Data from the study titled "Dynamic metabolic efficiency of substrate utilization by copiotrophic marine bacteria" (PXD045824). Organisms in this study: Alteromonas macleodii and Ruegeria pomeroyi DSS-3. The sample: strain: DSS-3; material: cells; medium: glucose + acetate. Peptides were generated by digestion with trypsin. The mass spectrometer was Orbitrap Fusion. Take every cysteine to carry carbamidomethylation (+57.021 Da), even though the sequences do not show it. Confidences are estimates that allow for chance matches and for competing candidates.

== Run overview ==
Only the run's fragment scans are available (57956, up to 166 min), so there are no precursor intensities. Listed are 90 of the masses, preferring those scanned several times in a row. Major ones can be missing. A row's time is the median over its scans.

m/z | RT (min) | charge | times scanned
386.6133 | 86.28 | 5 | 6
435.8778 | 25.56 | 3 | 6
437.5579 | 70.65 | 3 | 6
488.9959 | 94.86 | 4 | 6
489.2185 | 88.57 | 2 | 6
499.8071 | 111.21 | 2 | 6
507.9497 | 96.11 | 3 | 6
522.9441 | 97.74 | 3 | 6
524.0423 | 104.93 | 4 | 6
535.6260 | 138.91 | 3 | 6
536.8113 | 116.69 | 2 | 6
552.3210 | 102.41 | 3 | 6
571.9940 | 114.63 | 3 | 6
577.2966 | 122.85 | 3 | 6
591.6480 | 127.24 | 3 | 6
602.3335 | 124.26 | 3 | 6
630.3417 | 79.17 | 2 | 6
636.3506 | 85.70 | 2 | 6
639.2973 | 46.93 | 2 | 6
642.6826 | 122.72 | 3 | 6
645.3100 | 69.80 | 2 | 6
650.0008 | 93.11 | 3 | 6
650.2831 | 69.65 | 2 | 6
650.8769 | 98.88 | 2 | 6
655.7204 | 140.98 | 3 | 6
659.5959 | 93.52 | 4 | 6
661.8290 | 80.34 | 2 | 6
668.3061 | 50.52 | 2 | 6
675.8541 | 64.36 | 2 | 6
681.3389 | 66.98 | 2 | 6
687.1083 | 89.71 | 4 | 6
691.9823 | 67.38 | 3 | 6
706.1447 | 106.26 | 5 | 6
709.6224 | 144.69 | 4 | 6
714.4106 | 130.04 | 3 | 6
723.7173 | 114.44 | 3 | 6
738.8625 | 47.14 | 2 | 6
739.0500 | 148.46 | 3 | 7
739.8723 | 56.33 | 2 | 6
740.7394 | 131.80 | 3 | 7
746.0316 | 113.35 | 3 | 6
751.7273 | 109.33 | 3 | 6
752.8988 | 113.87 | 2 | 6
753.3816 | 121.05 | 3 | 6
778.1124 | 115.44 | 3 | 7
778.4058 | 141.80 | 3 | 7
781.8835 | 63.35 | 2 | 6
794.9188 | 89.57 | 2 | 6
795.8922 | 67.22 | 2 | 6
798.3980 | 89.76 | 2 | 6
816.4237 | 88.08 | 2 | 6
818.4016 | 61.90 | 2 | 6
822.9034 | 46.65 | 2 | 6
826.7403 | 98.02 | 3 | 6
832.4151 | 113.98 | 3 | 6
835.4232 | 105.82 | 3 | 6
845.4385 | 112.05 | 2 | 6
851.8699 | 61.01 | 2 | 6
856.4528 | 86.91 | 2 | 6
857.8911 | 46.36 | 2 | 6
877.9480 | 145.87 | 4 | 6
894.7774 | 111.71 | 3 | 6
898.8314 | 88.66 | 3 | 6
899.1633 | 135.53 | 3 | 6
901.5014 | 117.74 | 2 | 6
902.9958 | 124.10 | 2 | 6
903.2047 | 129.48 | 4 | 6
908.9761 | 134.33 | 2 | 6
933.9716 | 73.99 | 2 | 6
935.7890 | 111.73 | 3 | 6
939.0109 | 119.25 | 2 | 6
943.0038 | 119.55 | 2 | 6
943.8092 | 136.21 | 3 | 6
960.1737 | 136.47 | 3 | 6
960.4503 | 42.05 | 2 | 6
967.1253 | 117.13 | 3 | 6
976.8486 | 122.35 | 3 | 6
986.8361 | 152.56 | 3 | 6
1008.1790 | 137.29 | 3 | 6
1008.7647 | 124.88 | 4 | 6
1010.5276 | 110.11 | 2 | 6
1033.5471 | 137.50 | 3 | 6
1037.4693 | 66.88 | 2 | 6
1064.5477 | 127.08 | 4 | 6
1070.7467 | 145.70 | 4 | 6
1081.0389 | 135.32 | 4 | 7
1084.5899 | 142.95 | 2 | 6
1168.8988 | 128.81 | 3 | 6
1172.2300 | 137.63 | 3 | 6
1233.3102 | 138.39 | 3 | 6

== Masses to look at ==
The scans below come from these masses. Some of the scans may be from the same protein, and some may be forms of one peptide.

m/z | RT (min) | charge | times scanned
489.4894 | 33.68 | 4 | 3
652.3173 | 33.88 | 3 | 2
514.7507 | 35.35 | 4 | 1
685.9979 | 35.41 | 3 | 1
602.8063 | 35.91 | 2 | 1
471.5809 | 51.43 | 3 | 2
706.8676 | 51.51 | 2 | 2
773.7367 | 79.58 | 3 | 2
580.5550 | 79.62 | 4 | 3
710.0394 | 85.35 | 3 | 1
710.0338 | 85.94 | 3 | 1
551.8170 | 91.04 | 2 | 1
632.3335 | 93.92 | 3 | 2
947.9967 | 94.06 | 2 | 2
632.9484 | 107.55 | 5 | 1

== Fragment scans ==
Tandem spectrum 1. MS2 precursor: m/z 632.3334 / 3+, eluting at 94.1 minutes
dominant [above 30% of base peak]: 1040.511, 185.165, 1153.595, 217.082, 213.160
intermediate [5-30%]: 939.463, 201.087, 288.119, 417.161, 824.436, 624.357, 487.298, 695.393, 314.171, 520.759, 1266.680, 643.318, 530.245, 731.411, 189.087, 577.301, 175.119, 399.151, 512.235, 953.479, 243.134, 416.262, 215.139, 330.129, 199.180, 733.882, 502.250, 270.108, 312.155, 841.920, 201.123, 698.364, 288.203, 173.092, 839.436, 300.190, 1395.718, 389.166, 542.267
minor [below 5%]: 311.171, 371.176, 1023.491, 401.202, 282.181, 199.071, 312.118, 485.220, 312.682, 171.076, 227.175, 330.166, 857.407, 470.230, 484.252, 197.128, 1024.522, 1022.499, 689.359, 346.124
Top hit: VLSEAELITDEAHAQLR (secure)
Protein: Sulfite reductase (SPO2633, Q5LQ63)
Interpreted peaks: 175.119 -> y(1) +R, 288.203 -> y(2) +L, 416.262 -> y(3) +Q, 487.298 -> y(4) +A, 624.357 -> y(5) +H, 312.682 -> y(5)++, 695.393 -> y(6) +A, 824.436 -> y(7) +E, 939.463 -> y(8) +D, 470.230 -> y(8)++, 1040.511 -> y(9) +T, 520.759 -> y(9)++, 1153.595 -> y(10) +I, 577.301 -> y(10)++, 1266.680 -> y(11) +L, 1395.718 -> y(12) +E, 698.364 -> y(12)++, 733.882 -> y(13)++ +A, 841.920 -> y(15)++ +SE, 213.160 -> b(2) +VL, 300.190 -> b(3) +S, 1022.499 -> y(9)-H2O, 1023.491 -> y(9)-NH3, 689.359 -> y(12)-H2O++, 282.181 -> b(3)-H2O, 185.165 -> a(2), 173.092 -> EA-CO internal, 189.087 -> SE-CO internal, 197.128 -> IT-H2O internal, 199.071 -> SE-H2O internal, 199.180 -> LI-CO internal, 201.087 -> EA internal, 201.123 -> LS internal, 215.139 -> IT internal, 217.082 -> SE internal, 227.175 -> LI internal, 243.134 -> EL internal, 270.108 -> SEA-H2O internal, 288.119 -> SEA internal, 312.118 -> EAE-H2O internal, 312.155 -> LSE-H2O internal, 314.171 -> AEL internal, 330.129 -> EAE internal, 330.166 -> LSE internal, 346.124 -> TDE internal, 401.202 -> LSEA internal, 417.161 -> SEAE internal

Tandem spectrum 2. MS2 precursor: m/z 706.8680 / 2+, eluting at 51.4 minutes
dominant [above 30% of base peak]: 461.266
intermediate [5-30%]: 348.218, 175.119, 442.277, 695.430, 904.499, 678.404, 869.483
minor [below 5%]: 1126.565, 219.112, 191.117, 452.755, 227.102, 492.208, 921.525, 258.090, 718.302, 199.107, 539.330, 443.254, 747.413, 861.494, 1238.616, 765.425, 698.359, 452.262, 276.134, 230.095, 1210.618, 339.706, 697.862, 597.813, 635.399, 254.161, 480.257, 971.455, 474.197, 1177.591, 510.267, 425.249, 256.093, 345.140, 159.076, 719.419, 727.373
Top hit: FAGTDPEPRPGLR (secure)
Protein: 3-mercaptopyruvate sulfurtransferase (SPO3719, Q5LM45)
Interpreted peaks: 175.119 -> y(1) +R, 442.277 -> y(4) +PGL, 695.430 -> y(6) +PR, 348.218 -> y(6)++, 921.525 -> y(8) +PE, 461.266 -> y(8)++, 597.813 -> y(11)++ +GTD, 219.112 -> b(2) +FA, 276.134 -> b(3) +G, 492.208 -> b(5) +TD, 718.302 -> b(7) +PE, 971.455 -> b(9) +PR, 1238.616 -> b(12) +PGL, 425.249 -> y(4)-NH3, 678.404 -> y(6)-NH3, 339.706 -> y(6)-NH3++, 904.499 -> y(8)-NH3, 452.262 -> y(8)-H2O++, 452.755 -> y(8)-NH3++, 510.267 -> y(9)-NH3++, 1177.591 -> y(11)-NH3, 474.197 -> b(5)-H2O, 191.117 -> a(2), 1210.618 -> a(12), 697.862 -> prec-H2O++, 698.359 -> prec-NH3++, 159.076 -> GT internal, 199.107 -> PE-CO internal, 227.102 -> PE internal, 254.161 -> PR internal, 345.140 -> AGTD internal, 480.257 -> PEPR internal

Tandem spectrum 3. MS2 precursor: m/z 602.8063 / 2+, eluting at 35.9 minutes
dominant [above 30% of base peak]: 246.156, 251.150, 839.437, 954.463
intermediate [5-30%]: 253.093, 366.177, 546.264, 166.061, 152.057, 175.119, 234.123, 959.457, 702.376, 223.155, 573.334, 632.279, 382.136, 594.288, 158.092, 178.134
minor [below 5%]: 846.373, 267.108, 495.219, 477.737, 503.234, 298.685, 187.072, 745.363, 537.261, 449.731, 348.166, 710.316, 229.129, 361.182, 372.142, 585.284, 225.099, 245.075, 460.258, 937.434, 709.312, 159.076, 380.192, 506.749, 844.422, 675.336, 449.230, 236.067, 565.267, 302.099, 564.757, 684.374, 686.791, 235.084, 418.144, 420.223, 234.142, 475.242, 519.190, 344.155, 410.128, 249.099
Top hit: LHDHEIVDAR (secure)
Protein: 3-mercaptopyruvate sulfurtransferase (SPO3719, Q5LM45)
Interpreted peaks: 175.119 -> y(1) +R, 246.156 -> y(2) +A, 361.182 -> y(3) +D, 573.334 -> y(5) +IV, 702.376 -> y(6) +E, 839.437 -> y(7) +H, 420.223 -> y(7)++, 954.463 -> y(8) +D, 477.737 -> y(8)++, 546.264 -> y(9)++ +H, 251.150 -> b(2) +LH, 366.177 -> b(3) +D, 503.234 -> b(4) +H, 632.279 -> b(5) +E, 745.363 -> b(6) +I, 844.422 -> b(7) +V, 959.457 -> b(8) +D, 158.092 -> y(1)-NH3, 229.129 -> y(2)-NH3, 344.155 -> y(3)-NH3, 684.374 -> y(6)-H2O, 937.434 -> y(8)-NH3, 537.261 -> y(9)-H2O++, 348.166 -> b(3)-H2O, 506.749 -> b(9)-H2O++, 223.155 -> a(2), 475.242 -> a(4), 594.288 -> prec-NH3++, 159.076 -> DA-CO internal, 187.072 -> DA internal, 225.099 -> HD-CO internal, 249.099 -> HE-H2O internal, 253.093 -> HD internal, 267.108 -> HE internal, 380.192 -> HEI internal, 382.136 -> DHE internal, 495.219 -> DHEI internal, 519.190 -> HDHE internal

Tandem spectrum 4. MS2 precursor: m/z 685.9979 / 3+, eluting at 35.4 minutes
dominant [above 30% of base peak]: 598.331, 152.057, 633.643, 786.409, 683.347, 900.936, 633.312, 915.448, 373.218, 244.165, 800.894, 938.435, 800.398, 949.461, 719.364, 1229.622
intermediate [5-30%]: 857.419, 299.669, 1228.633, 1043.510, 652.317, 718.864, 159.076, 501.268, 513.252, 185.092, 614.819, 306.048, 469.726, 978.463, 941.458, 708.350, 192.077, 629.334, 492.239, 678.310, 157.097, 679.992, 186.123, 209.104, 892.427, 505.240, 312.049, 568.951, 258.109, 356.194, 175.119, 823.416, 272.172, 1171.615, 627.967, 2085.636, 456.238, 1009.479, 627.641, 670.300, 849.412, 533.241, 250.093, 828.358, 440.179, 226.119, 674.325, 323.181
Top hit: TGPSNYAHGKQETSPQPRT (secure)
Protein: Sulfite reductase (SPO2633, Q5LQ63)
Interpreted peaks: 373.218 -> y(3) +PRT, 598.331 -> y(5) +PQ, 299.669 -> y(5)++, 786.409 -> y(7) +TS, 915.448 -> y(8) +E, 1043.510 -> y(9) +Q, 1171.615 -> y(10) +K, 1228.633 -> y(11) +G, 614.819 -> y(11)++, 683.347 -> y(12)++ +H, 718.864 -> y(13)++ +A, 800.398 -> y(14)++ +Y, 857.419 -> y(15)++ +N, 900.936 -> y(16)++ +S, 949.461 -> y(17)++ +P, 633.312 -> y(17)+++, 652.317 -> y(18)+++ +G, 159.076 -> b(2) +TG, 828.358 -> b(8), 356.194 -> y(3)-NH3, 513.252 -> y(9)-H2O++, 892.427 -> y(16)-NH3++, 440.179 -> b(5)-NH3, 679.992 -> prec-H2O+++, 157.097 -> PS-CO internal, 185.092 -> PS internal, 186.123 -> GK internal, 209.104 -> AH internal, 226.119 -> PQ internal, 258.109 -> QE internal, 323.181 -> HGK internal, 633.643 -> y(17)+++ 13C, 719.364 -> y(13)++ 13C, 800.894 -> y(14)++ 13C

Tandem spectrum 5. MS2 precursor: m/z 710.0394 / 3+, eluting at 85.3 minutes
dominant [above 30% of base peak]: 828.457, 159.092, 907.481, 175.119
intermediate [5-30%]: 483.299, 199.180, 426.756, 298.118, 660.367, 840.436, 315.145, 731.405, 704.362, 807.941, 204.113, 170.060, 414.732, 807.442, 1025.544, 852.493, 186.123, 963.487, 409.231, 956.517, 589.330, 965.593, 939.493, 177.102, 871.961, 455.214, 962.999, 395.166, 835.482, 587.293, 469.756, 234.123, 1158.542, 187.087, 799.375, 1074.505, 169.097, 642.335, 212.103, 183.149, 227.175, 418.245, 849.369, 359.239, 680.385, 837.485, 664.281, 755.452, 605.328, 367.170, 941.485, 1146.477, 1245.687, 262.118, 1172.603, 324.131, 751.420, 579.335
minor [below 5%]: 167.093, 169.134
Top hit: WQAEGHPIEDLPPVIRDR (probable)
Protein: 3-mercaptopyruvate sulfurtransferase (SPO3719, Q5LM45)
Interpreted peaks: 175.119 -> y(1) +R, 755.452 -> y(6), 426.756 -> y(7)++ +P, 965.593 -> y(8) +L, 483.299 -> y(8)++, 605.328 -> y(10)++ +ED, 807.442 -> y(14)++, 871.961 -> y(15)++ +E, 907.481 -> y(16)++ +A, 315.145 -> b(2) +WQ, 835.482 -> y(7)-NH3, 418.245 -> y(7)-NH3++, 962.999 -> y(17)-NH3++, 298.118 -> b(2)-NH3, 395.166 -> b(7)-NH3++, 1146.477 -> b(10)-NH3, 704.362 -> prec-NH3+++, 324.131 -> EGH internal, 455.214 -> PIED internal, 159.092 -> imm W, 807.941 -> y(14)++ 13C
Probably mixed in: AASVATGLATDGDFTATGLPHR [z=3] - 409.231 -> y(3), 579.335 -> y(5), 680.385 -> y(6), 751.420 -> y(7)

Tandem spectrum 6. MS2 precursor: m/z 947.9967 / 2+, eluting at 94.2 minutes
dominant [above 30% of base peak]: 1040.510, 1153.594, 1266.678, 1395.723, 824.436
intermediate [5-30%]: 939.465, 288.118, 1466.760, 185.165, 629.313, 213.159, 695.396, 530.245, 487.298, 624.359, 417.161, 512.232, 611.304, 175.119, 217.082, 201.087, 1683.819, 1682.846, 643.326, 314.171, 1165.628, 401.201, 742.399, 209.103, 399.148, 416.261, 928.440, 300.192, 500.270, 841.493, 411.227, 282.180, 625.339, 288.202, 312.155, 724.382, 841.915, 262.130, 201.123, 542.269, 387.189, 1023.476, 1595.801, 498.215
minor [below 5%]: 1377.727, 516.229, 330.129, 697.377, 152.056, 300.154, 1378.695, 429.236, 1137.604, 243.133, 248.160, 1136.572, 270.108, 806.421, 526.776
The same neutral mass as scan 1, in a different charge state and at about the same time. Recurring here: that scan's y(6), y(7), y(8), y(9), y(10), y(11), y(12) and y(15)++.
Top hit: VLSEAELITDEAHAQLR (secure)
Protein: Sulfite reductase (SPO2633, Q5LQ63)
Interpreted peaks: 175.119 -> y(1) +R, 288.202 -> y(2) +L, 416.261 -> y(3) +Q, 487.298 -> y(4) +A, 624.359 -> y(5) +H, 695.396 -> y(6) +A, 824.436 -> y(7) +E, 939.465 -> y(8) +D, 1040.510 -> y(9) +T, 1153.594 -> y(10) +I, 1266.678 -> y(11) +L, 1395.723 -> y(12) +E, 1466.760 -> y(13) +A, 1595.801 -> y(14) +E, 1682.846 -> y(15) +S, 841.915 -> y(15)++, 213.159 -> b(2) +VL, 300.192 -> b(3) +S, 429.236 -> b(4) +E, 500.270 -> b(5) +A, 629.313 -> b(6) +E, 742.399 -> b(7) +L, 806.421 -> y(7)-H2O, 1023.476 -> y(9)-NH3, 1136.572 -> y(10)-NH3, 1378.695 -> y(12)-NH3, 282.180 -> b(3)-H2O, 411.227 -> b(4)-H2O, 611.304 -> b(6)-H2O, 724.382 -> b(7)-H2O, 185.165 -> a(2), 201.087 -> EA internal, 201.123 -> LS internal, 209.103 -> AH internal, 217.082 -> SE internal, 243.133 -> EL internal, 270.108 -> SEA-H2O internal, 288.118 -> SEA internal, 314.171 -> AEL internal, 330.129 -> EAE internal, 401.201 -> LSEA internal, 417.161 -> SEAE internal

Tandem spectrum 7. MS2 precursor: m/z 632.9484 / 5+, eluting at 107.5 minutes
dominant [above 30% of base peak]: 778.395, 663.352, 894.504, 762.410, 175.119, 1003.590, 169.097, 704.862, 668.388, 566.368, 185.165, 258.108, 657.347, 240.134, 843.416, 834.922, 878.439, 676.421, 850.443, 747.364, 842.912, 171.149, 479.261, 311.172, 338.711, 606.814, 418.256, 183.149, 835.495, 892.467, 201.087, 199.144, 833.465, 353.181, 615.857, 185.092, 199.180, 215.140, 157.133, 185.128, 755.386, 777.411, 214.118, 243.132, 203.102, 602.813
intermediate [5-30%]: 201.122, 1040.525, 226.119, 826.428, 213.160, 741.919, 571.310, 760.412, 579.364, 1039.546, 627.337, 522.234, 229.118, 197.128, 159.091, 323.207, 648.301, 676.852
Top hit: no reliable match

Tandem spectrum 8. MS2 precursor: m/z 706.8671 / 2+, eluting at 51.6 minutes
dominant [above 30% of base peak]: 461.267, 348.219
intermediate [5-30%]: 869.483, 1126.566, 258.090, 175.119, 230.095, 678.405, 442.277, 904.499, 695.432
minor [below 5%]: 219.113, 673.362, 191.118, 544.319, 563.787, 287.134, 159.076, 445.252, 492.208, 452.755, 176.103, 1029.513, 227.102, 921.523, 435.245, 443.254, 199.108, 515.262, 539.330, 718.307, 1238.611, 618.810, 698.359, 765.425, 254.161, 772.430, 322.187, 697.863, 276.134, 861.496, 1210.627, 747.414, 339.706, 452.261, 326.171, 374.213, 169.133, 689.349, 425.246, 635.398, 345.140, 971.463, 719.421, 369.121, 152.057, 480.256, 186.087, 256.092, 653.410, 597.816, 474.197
Same precursor as scan 2 and at about the same time. The peaks in common include scan 2's b(12), y(1), y(4), y(6), y(6)++, y(8), y(8)++ and y(11)++.
Top hit: FAGTDPEPRPGLR (secure)
Protein: 3-mercaptopyruvate sulfurtransferase (SPO3719, Q5LM45)
Interpreted peaks: 175.119 -> y(1) +R, 442.277 -> y(4) +PGL, 695.432 -> y(6) +PR, 348.219 -> y(6)++, 921.523 -> y(8) +PE, 461.267 -> y(8)++, 597.816 -> y(11)++ +GTD, 219.113 -> b(2) +FA, 276.134 -> b(3) +G, 492.208 -> b(5) +TD, 718.307 -> b(7) +PE, 971.463 -> b(9) +PR, 1238.611 -> b(12) +PGL, 425.246 -> y(4)-NH3, 678.405 -> y(6)-NH3, 339.706 -> y(6)-NH3++, 904.499 -> y(8)-NH3, 452.261 -> y(8)-H2O++, 452.755 -> y(8)-NH3++, 474.197 -> b(5)-H2O, 191.118 -> a(2), 1210.627 -> a(12), 697.863 -> prec-H2O++, 698.359 -> prec-NH3++, 159.076 -> GT internal, 199.108 -> PE-CO internal, 227.102 -> PE internal, 254.161 -> PR internal, 345.140 -> AGTD internal, 480.256 -> PEPR internal

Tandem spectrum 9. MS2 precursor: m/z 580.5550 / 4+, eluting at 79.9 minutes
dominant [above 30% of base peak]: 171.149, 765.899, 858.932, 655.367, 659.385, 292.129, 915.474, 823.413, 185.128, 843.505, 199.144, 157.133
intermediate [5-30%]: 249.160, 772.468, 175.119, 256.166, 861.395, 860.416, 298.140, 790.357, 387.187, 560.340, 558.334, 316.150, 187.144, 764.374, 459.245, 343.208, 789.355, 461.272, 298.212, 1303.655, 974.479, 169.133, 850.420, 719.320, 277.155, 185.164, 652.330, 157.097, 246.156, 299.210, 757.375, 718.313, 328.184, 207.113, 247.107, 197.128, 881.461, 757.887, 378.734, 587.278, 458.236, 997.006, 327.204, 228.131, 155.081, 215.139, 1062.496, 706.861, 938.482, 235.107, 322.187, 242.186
Top hit: VVGAYLADARPGPNGPEPVHFR (secure)
Protein: Sulfite reductase (SPO2633, Q5LQ63)
Interpreted peaks: 175.119 -> y(1) +R, 322.187 -> y(2) +F, 459.245 -> y(3) +H, 655.367 -> y(5) +PV, 328.184 -> y(5)++, 881.461 -> y(7) +PE, 938.482 -> y(8) +G, 1303.655 -> y(12), 652.330 -> y(12)++, 765.899 -> y(14)++ +AR, 823.413 -> y(15)++ +D, 858.932 -> y(16)++ +A, 915.474 -> y(17)++ +L, 997.006 -> y(18)++ +Y, 199.144 -> b(2) +VV, 256.166 -> b(3) +G, 327.204 -> b(4) +A, 850.420 -> y(16)-NH3++, 171.149 -> a(2), 299.210 -> a(4), 155.081 -> PG internal, 157.097 -> VG internal, 157.133 -> LA-CO internal, 169.133 -> PV-CO internal, 185.128 -> LA internal, 197.128 -> PV internal, 207.113 -> AY-CO internal, 235.107 -> AY internal, 249.160 -> YL-CO internal, 277.155 -> YL internal, 292.129 -> GAY internal

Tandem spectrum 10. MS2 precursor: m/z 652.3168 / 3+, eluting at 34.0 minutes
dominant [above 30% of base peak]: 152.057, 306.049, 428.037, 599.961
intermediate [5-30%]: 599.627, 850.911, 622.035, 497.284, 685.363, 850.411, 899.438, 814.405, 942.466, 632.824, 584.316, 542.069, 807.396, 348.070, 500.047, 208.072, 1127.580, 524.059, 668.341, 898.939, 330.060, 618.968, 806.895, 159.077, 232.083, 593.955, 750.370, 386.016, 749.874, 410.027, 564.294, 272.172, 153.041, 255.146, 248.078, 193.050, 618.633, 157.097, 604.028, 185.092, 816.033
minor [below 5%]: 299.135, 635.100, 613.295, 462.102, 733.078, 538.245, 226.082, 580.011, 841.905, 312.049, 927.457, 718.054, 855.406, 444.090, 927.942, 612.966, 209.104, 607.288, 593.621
Against scan 4, this peptide measures about 101.04 Da lighter. The peaks in common include that scan's b(2). Shifted by that mass: that scan's y(3) to 272.172 (y(2) here), y(5) to 497.284 (y(4) here), y(7) to 685.363 (y(6) here), y(8) to 814.405 (y(7) here), y(9) to 942.466 (y(8) here).
Top hit: TGPSNYAHGKQETSPQPR (secure)
Protein: Sulfite reductase (SPO2633, Q5LQ63)
Interpreted peaks: 272.172 -> y(2) +PR, 497.284 -> y(4) +PQ, 584.316 -> y(5) +S, 685.363 -> y(6) +T, 814.405 -> y(7) +E, 942.466 -> y(8) +Q, 1127.580 -> y(10) +GK, 564.294 -> y(10)++, 632.824 -> y(11)++ +H, 668.341 -> y(12)++ +A, 749.874 -> y(13)++ +Y, 806.895 -> y(14)++ +N, 850.411 -> y(15)++ +S, 898.939 -> y(16)++ +P, 599.627 -> y(16)+++, 927.457 -> y(17)++ +G, 618.633 -> y(17)+++, 159.077 -> b(2) +TG, 255.146 -> y(2)-NH3, 841.905 -> y(15)-NH3++, 299.135 -> PSN internal, 599.961 -> y(16)+++ 13C, 618.968 -> y(17)+++ 13C, 750.370 -> y(13)++ 13C, 807.396 -> y(14)++ 13C, 850.911 -> y(15)++ 13C, 899.438 -> y(16)++ 13C

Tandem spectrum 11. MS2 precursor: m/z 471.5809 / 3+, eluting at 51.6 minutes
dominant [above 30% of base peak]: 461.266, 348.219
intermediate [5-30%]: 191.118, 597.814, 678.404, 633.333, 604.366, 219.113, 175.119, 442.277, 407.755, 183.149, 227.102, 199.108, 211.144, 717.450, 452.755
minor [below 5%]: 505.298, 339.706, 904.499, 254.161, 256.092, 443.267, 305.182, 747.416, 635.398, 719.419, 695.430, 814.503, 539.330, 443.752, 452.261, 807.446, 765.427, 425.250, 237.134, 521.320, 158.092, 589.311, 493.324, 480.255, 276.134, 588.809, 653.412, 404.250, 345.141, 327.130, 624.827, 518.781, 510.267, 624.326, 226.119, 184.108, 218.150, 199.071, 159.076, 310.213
The same neutral mass as scan 2, in a different charge state and at about the same time. Recurring here: that scan's b(2), b(3), y(1), y(4), y(6), y(6)++, y(8)++ and y(11)++.
Top hit: FAGTDPEPRPGLR (secure)
Protein: 3-mercaptopyruvate sulfurtransferase (SPO3719, Q5LM45)
Interpreted peaks: 175.119 -> y(1) +R, 442.277 -> y(4) +PGL, 695.430 -> y(6) +PR, 348.219 -> y(6)++, 461.266 -> y(8)++ +PE, 518.781 -> y(9)++ +D, 597.814 -> y(11)++ +GT, 633.333 -> y(12)++ +A, 219.113 -> b(2) +FA, 276.134 -> b(3) +G, 158.092 -> y(1)-NH3, 425.250 -> y(4)-NH3, 678.404 -> y(6)-NH3, 339.706 -> y(6)-NH3++, 807.446 -> y(7)-NH3, 904.499 -> y(8)-NH3, 452.261 -> y(8)-H2O++, 452.755 -> y(8)-NH3++, 510.267 -> y(9)-NH3++, 588.809 -> y(11)-H2O++, 624.326 -> y(12)-H2O++, 191.118 -> a(2), 159.076 -> GT internal, 199.108 -> PE-CO internal, 227.102 -> PE internal, 254.161 -> PR internal, 345.141 -> AGTD internal, 480.255 -> PEPR internal, 521.320 -> PRPGL internal, 589.311 -> y(11)-H2O++ 13C, 624.827 -> y(12)-H2O++ 13C

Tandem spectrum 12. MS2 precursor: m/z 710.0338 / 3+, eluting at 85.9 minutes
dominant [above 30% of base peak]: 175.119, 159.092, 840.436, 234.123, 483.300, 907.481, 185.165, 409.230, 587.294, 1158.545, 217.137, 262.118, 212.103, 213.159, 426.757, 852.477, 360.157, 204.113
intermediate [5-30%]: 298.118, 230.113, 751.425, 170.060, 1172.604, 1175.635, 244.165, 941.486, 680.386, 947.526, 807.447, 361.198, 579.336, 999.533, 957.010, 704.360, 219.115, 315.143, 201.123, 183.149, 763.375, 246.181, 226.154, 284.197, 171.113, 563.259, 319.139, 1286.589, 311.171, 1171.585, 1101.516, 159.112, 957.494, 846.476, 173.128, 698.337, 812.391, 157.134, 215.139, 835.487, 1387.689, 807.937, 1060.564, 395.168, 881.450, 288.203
The same precursor as scan 5. Recurring here: that scan's b(2), y(1), y(7)++, y(8)++, y(14)++ and y(16)++.
Top hit: WQAEGHPIEDLPPVIRDR (probable)
Protein: 3-mercaptopyruvate sulfurtransferase (SPO3719, Q5LM45)
Interpreted peaks: 175.119 -> y(1) +R, 426.757 -> y(7)++, 483.300 -> y(8)++ +L, 807.447 -> y(14)++, 907.481 -> y(16)++ +AE, 315.143 -> b(2) +WQ, 835.487 -> y(7)-NH3, 298.118 -> b(2)-NH3, 395.168 -> b(7)-NH3++, 704.360 -> prec-NH3+++, 159.092 -> imm W

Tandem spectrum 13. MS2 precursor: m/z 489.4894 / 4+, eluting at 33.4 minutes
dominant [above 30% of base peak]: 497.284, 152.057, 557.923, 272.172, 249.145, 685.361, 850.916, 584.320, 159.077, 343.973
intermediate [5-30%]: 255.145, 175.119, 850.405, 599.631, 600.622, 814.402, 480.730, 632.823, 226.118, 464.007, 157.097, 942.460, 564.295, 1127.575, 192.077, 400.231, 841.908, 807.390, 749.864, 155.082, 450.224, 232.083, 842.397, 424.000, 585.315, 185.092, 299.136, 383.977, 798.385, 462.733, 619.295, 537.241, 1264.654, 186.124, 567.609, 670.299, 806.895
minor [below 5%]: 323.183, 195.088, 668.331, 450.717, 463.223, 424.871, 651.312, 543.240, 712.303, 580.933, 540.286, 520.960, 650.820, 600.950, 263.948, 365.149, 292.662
Same neutral mass as scan 10, at another charge. Recurring here: scan 10's y(10), y(10)++, y(11)++, y(12)++, y(13)++, y(14)++, y(15)++ and y(16)+++.
Top hit: TGPSNYAHGKQETSPQPR (secure)
Protein: Sulfite reductase (SPO2633, Q5LQ63)
Interpreted peaks: 175.119 -> y(1) +R, 272.172 -> y(2) +P, 400.231 -> y(3) +Q, 497.284 -> y(4) +P, 249.145 -> y(4)++, 584.320 -> y(5) +S, 292.662 -> y(5)++, 685.361 -> y(6) +T, 814.402 -> y(7) +E, 942.460 -> y(8) +Q, 1127.575 -> y(10) +GK, 564.295 -> y(10)++, 1264.654 -> y(11) +H, 632.823 -> y(11)++, 668.331 -> y(12)++ +A, 749.864 -> y(13)++ +Y, 806.895 -> y(14)++ +N, 850.405 -> y(15)++ +S, 599.631 -> y(16)+++ +P, 159.077 -> b(2) +TG, 842.397 -> b(16)++, 255.145 -> y(2)-NH3, 462.733 -> y(8)-H2O++, 463.223 -> y(8)-NH3++, 798.385 -> y(14)-NH3++, 841.908 -> y(15)-NH3++, 155.082 -> GP internal, 157.097 -> PS-CO internal, 185.092 -> PS internal, 186.124 -> GK internal, 195.088 -> HG internal, 226.118 -> PQ internal, 299.136 -> PSN internal, 323.183 -> HGK internal, 365.149 -> SNY internal, 670.299 -> PSNYAH internal

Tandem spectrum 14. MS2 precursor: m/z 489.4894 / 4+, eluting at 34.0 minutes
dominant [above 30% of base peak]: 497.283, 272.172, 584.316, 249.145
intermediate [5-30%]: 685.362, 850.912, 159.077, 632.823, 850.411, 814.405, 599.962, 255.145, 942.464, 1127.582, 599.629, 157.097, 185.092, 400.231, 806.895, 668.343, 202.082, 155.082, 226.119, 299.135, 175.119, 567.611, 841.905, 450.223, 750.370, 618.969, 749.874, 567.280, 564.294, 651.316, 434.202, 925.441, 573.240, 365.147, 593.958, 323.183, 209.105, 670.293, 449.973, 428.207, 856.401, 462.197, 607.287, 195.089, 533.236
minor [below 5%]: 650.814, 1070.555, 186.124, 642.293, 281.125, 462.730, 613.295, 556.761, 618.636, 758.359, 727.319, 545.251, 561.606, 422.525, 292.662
Same precursor as scan 13. Shared peaks include that scan's y(10), y(10)++, y(11)++, y(12)++, y(13)++, y(14)++, y(15)++ and y(16)+++.
Top hit: TGPSNYAHGKQETSPQPR (secure)
Protein: Sulfite reductase (SPO2633, Q5LQ63)
Interpreted peaks: 175.119 -> y(1) +R, 272.172 -> y(2) +P, 400.231 -> y(3) +Q, 497.283 -> y(4) +P, 249.145 -> y(4)++, 584.316 -> y(5) +S, 292.662 -> y(5)++, 685.362 -> y(6) +T, 814.405 -> y(7) +E, 942.464 -> y(8) +Q, 1070.555 -> y(9) +K, 1127.582 -> y(10) +G, 564.294 -> y(10)++, 632.823 -> y(11)++ +H, 668.343 -> y(12)++ +A, 749.874 -> y(13)++ +Y, 806.895 -> y(14)++ +N, 850.411 -> y(15)++ +S, 567.280 -> y(15)+++, 599.629 -> y(16)+++ +P, 449.973 -> y(16)++++, 618.636 -> y(17)+++ +G, 159.077 -> b(2) +TG, 255.145 -> y(2)-NH3, 925.441 -> y(8)-NH3, 462.730 -> y(8)-H2O++, 841.905 -> y(15)-NH3++, 155.082 -> GP internal, 157.097 -> PS-CO internal, 185.092 -> PS internal, 186.124 -> GK internal, 195.089 -> HG internal, 202.082 -> SN internal, 209.105 -> AH internal, 226.119 -> PQ internal, 281.125 -> PSN-H2O internal, 299.135 -> PSN internal, 323.183 -> HGK internal, 365.147 -> SNY internal, 462.197 -> PSNY internal, 533.236 -> PSNYA internal, 670.293 -> PSNYAH internal, 450.223 -> y(16)++++ 13C, 567.611 -> y(15)+++ 13C, 599.962 -> y(16)+++ 13C, 618.969 -> y(17)+++ 13C, 750.370 -> y(13)++ 13C, 850.912 -> y(15)++ 13C

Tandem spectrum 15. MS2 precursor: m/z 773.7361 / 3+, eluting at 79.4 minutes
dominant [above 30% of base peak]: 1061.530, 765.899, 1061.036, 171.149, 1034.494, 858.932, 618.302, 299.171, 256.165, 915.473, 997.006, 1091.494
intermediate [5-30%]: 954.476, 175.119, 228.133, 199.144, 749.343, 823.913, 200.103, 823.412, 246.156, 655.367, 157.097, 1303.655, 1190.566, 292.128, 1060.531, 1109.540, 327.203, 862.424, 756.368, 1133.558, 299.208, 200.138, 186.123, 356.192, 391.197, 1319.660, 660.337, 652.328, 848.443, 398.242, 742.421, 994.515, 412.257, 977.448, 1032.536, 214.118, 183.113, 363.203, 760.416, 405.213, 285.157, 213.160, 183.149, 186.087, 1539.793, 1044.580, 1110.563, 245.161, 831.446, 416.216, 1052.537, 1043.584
Same neutral mass as scan 9, at another charge and at about the same time. The peaks in common include scan 9's y(5), y(12), y(12)++, y(14)++, y(15)++, y(16)++, y(17)++ and y(18)++.
Top hit: VVGAYLADARPGPNGPEPVHFR (secure)
Protein: Sulfite reductase (SPO2633, Q5LQ63)
Interpreted peaks: 175.119 -> y(1) +R, 655.367 -> y(5), 1303.655 -> y(12), 652.328 -> y(12)++, 765.899 -> y(14)++ +AR, 823.412 -> y(15)++ +D, 858.932 -> y(16)++ +A, 915.473 -> y(17)++ +L, 997.006 -> y(18)++ +Y, 1061.036 -> y(20)++ +GA, 1110.563 -> y(21)++ +V, 199.144 -> b(2) +VV, 256.165 -> b(3) +G, 327.203 -> b(4) +A, 823.913 -> b(17)-H2O++, 171.149 -> a(2), 299.208 -> a(4), 292.128 -> GAY internal, 391.197 -> VGAY internal, 405.213 -> GAYL internal, 1061.530 -> y(20)++ 13C
Probably mixed in: GVAQVNDIMPMSQR [z=2] - 157.097 -> b(2), 228.133 -> b(3), 356.192 -> b(4), 618.302 -> y(5), 749.343 -> y(6), 862.424 -> y(7), 977.448 -> y(8), 1091.494 -> y(9), 1190.566 -> y(10)

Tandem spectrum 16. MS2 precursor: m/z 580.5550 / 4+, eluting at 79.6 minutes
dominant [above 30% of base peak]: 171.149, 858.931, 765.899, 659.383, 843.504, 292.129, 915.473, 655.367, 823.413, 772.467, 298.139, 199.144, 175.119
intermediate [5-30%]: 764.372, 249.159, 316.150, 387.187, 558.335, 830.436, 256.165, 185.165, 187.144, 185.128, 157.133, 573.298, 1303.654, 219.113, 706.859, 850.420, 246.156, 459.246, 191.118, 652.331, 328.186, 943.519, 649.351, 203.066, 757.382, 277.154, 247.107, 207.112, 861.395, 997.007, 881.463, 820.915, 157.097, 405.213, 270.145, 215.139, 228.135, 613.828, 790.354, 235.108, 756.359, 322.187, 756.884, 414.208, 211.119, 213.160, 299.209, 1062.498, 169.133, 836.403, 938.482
Same precursor as scan 9 and at about the same time. Shared peaks include that scan's y(8), y(12), y(12)++, y(14)++, y(15)++, y(16)++, y(17)++ and y(18)++.
Top hit: VVGAYLADARPGPNGPEPVHFR (secure)
Protein: Sulfite reductase (SPO2633, Q5LQ63)
Interpreted peaks: 175.119 -> y(1) +R, 322.187 -> y(2) +F, 459.246 -> y(3) +H, 655.367 -> y(5) +PV, 328.186 -> y(5)++, 881.463 -> y(7) +PE, 938.482 -> y(8) +G, 1303.654 -> y(12), 652.331 -> y(12)++, 765.899 -> y(14)++ +AR, 823.413 -> y(15)++ +D, 858.931 -> y(16)++ +A, 915.473 -> y(17)++ +L, 997.007 -> y(18)++ +Y, 199.144 -> b(2) +VV, 256.165 -> b(3) +G, 757.382 -> y(14)-NH3++, 850.420 -> y(16)-NH3++, 171.149 -> a(2), 157.097 -> VG internal, 157.133 -> LA-CO internal, 185.128 -> LA internal, 207.112 -> AY-CO internal, 228.135 -> VGA internal, 235.108 -> AY internal, 249.159 -> YL-CO internal, 277.154 -> YL internal, 292.129 -> GAY internal, 405.213 -> GAYL internal, 414.208 -> ADAR internal

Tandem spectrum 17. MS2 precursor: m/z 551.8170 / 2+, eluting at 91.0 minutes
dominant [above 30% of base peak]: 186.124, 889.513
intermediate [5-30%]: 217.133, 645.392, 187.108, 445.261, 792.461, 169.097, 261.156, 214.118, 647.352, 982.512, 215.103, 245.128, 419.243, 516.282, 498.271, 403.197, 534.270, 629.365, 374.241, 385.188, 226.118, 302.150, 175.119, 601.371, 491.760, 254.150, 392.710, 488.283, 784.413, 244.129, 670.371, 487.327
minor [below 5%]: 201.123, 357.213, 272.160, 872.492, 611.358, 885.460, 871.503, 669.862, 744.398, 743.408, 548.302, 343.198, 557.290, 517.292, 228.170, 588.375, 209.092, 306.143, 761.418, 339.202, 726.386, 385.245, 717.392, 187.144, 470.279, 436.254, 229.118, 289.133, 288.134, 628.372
Top hit: NVPFGTLLNK (secure)
Protein: 3-mercaptopyruvate sulfurtransferase (SPO3719, Q5LM45)
Interpreted peaks: 261.156 -> y(2) +NK, 374.241 -> y(3) +L, 487.327 -> y(4) +L, 588.375 -> y(5) +T, 645.392 -> y(6) +G, 792.461 -> y(7) +F, 889.513 -> y(8) +P, 445.261 -> y(8)++, 214.118 -> b(2) +NV, 244.129 -> y(2)-NH3, 357.213 -> y(3)-NH3, 628.372 -> y(6)-NH3, 871.503 -> y(8)-H2O, 872.492 -> y(8)-NH3, 436.254 -> y(8)-H2O++, 186.124 -> a(2), 217.133 -> PF-CO internal, 245.128 -> PF internal, 254.150 -> GTL-H2O internal, 272.160 -> GTL internal, 288.134 -> FGT-H2O internal, 302.150 -> PFG internal, 306.143 -> FGT internal, 385.245 -> GTLL internal, 403.197 -> PFGT internal, 516.282 -> PFGTL internal, 629.365 -> PFGTLL internal
Probably mixed in: DVVKDLPTHLDLMR [z=3] - 175.119 -> y(1), 215.103 -> b(2), 419.243 -> y(3), 534.270 -> y(4), 557.290 -> b(5), 647.352 -> y(5), 784.413 -> y(6), 885.460 -> y(7), 982.512 -> y(8)

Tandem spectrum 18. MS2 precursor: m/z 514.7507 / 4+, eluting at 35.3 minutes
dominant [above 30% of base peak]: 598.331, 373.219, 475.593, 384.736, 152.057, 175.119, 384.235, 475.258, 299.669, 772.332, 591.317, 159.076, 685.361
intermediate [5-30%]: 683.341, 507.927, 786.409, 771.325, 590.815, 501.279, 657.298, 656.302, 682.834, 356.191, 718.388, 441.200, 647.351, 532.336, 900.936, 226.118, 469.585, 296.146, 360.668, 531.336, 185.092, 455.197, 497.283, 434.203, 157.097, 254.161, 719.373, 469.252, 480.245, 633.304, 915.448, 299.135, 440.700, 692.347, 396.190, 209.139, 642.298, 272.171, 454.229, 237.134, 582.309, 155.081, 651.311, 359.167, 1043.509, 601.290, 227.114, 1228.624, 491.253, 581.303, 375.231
The same neutral mass as scan 4, at another charge and at about the same time. Recurring here: scan 4's y(5)++, y(7), y(8), y(9), y(11), y(12)++, y(16)++ and y(17)+++.
Top hit: TGPSNYAHGKQETSPQPRT (secure)
Protein: Sulfite reductase (SPO2633, Q5LQ63)
Interpreted peaks: 373.219 -> y(3) +PRT, 501.279 -> y(4) +Q, 598.331 -> y(5) +P, 299.669 -> y(5)++, 685.361 -> y(6) +S, 786.409 -> y(7) +T, 915.448 -> y(8) +E, 1043.509 -> y(9) +Q, 1228.624 -> y(11) +GK, 683.341 -> y(12)++ +H, 900.936 -> y(16)++, 633.304 -> y(17)+++ +P, 159.076 -> b(2) +TG, 356.191 -> y(3)-NH3, 581.303 -> y(5)-NH3, 299.135 -> PSN internal
Probably mixed in: DSRPAEDHVSIRR [z=3] - 175.119 -> y(1), 359.167 -> b(3), 531.336 -> y(4), 656.302 -> b(6), 771.325 -> b(7)

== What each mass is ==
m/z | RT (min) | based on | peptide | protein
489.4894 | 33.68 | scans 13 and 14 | TGPSNYAHGKQETSPQPR | Sulfite reductase (Q5LQ63)
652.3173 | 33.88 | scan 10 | TGPSNYAHGKQETSPQPR | Sulfite reductase (Q5LQ63)
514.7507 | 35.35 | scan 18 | TGPSNYAHGKQETSPQPRT | Sulfite reductase (Q5LQ63)
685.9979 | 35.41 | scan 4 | TGPSNYAHGKQETSPQPRT | Sulfite reductase (Q5LQ63)
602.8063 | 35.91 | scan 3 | LHDHEIVDAR | 3-mercaptopyruvate sulfurtransferase (Q5LM45)
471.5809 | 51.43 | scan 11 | FAGTDPEPRPGLR | 3-mercaptopyruvate sulfurtransferase (Q5LM45)
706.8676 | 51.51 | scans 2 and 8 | FAGTDPEPRPGLR | 3-mercaptopyruvate sulfurtransferase (Q5LM45)
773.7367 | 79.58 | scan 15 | VVGAYLADARPGPNGPEPVHFR | Sulfite reductase (Q5LQ63)
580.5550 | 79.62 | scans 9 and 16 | VVGAYLADARPGPNGPEPVHFR | Sulfite reductase (Q5LQ63)
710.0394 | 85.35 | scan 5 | WQAEGHPIEDLPPVIRDR | 3-mercaptopyruvate sulfurtransferase (Q5LM45)
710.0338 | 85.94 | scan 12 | WQAEGHPIEDLPPVIRDR | 3-mercaptopyruvate sulfurtransferase (Q5LM45)
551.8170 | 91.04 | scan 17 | NVPFGTLLNK | 3-mercaptopyruvate sulfurtransferase (Q5LM45)
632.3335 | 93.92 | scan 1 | VLSEAELITDEAHAQLR | Sulfite reductase (Q5LQ63)
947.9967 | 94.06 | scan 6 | VLSEAELITDEAHAQLR | Sulfite reductase (Q5LQ63)
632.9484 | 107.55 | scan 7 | unassigned | -

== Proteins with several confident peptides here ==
- Scans 1, 4, 6, 9, 10, 13, 14, 15, 16 and 18: 4 peptides of Sulfite reductase (SPO2633, Q5LQ63). These scans cover residues 32-48, 59-80 and 86-104 of its 104 residues.
- Scans 2, 3, 5, 8, 11, 12 and 17: 4 peptides of 3-mercaptopyruvate sulfurtransferase (SPO3719, Q5LM45). These scans cover residues 127-144, 167-176, 181-193 and 202-211 of its 284 residues.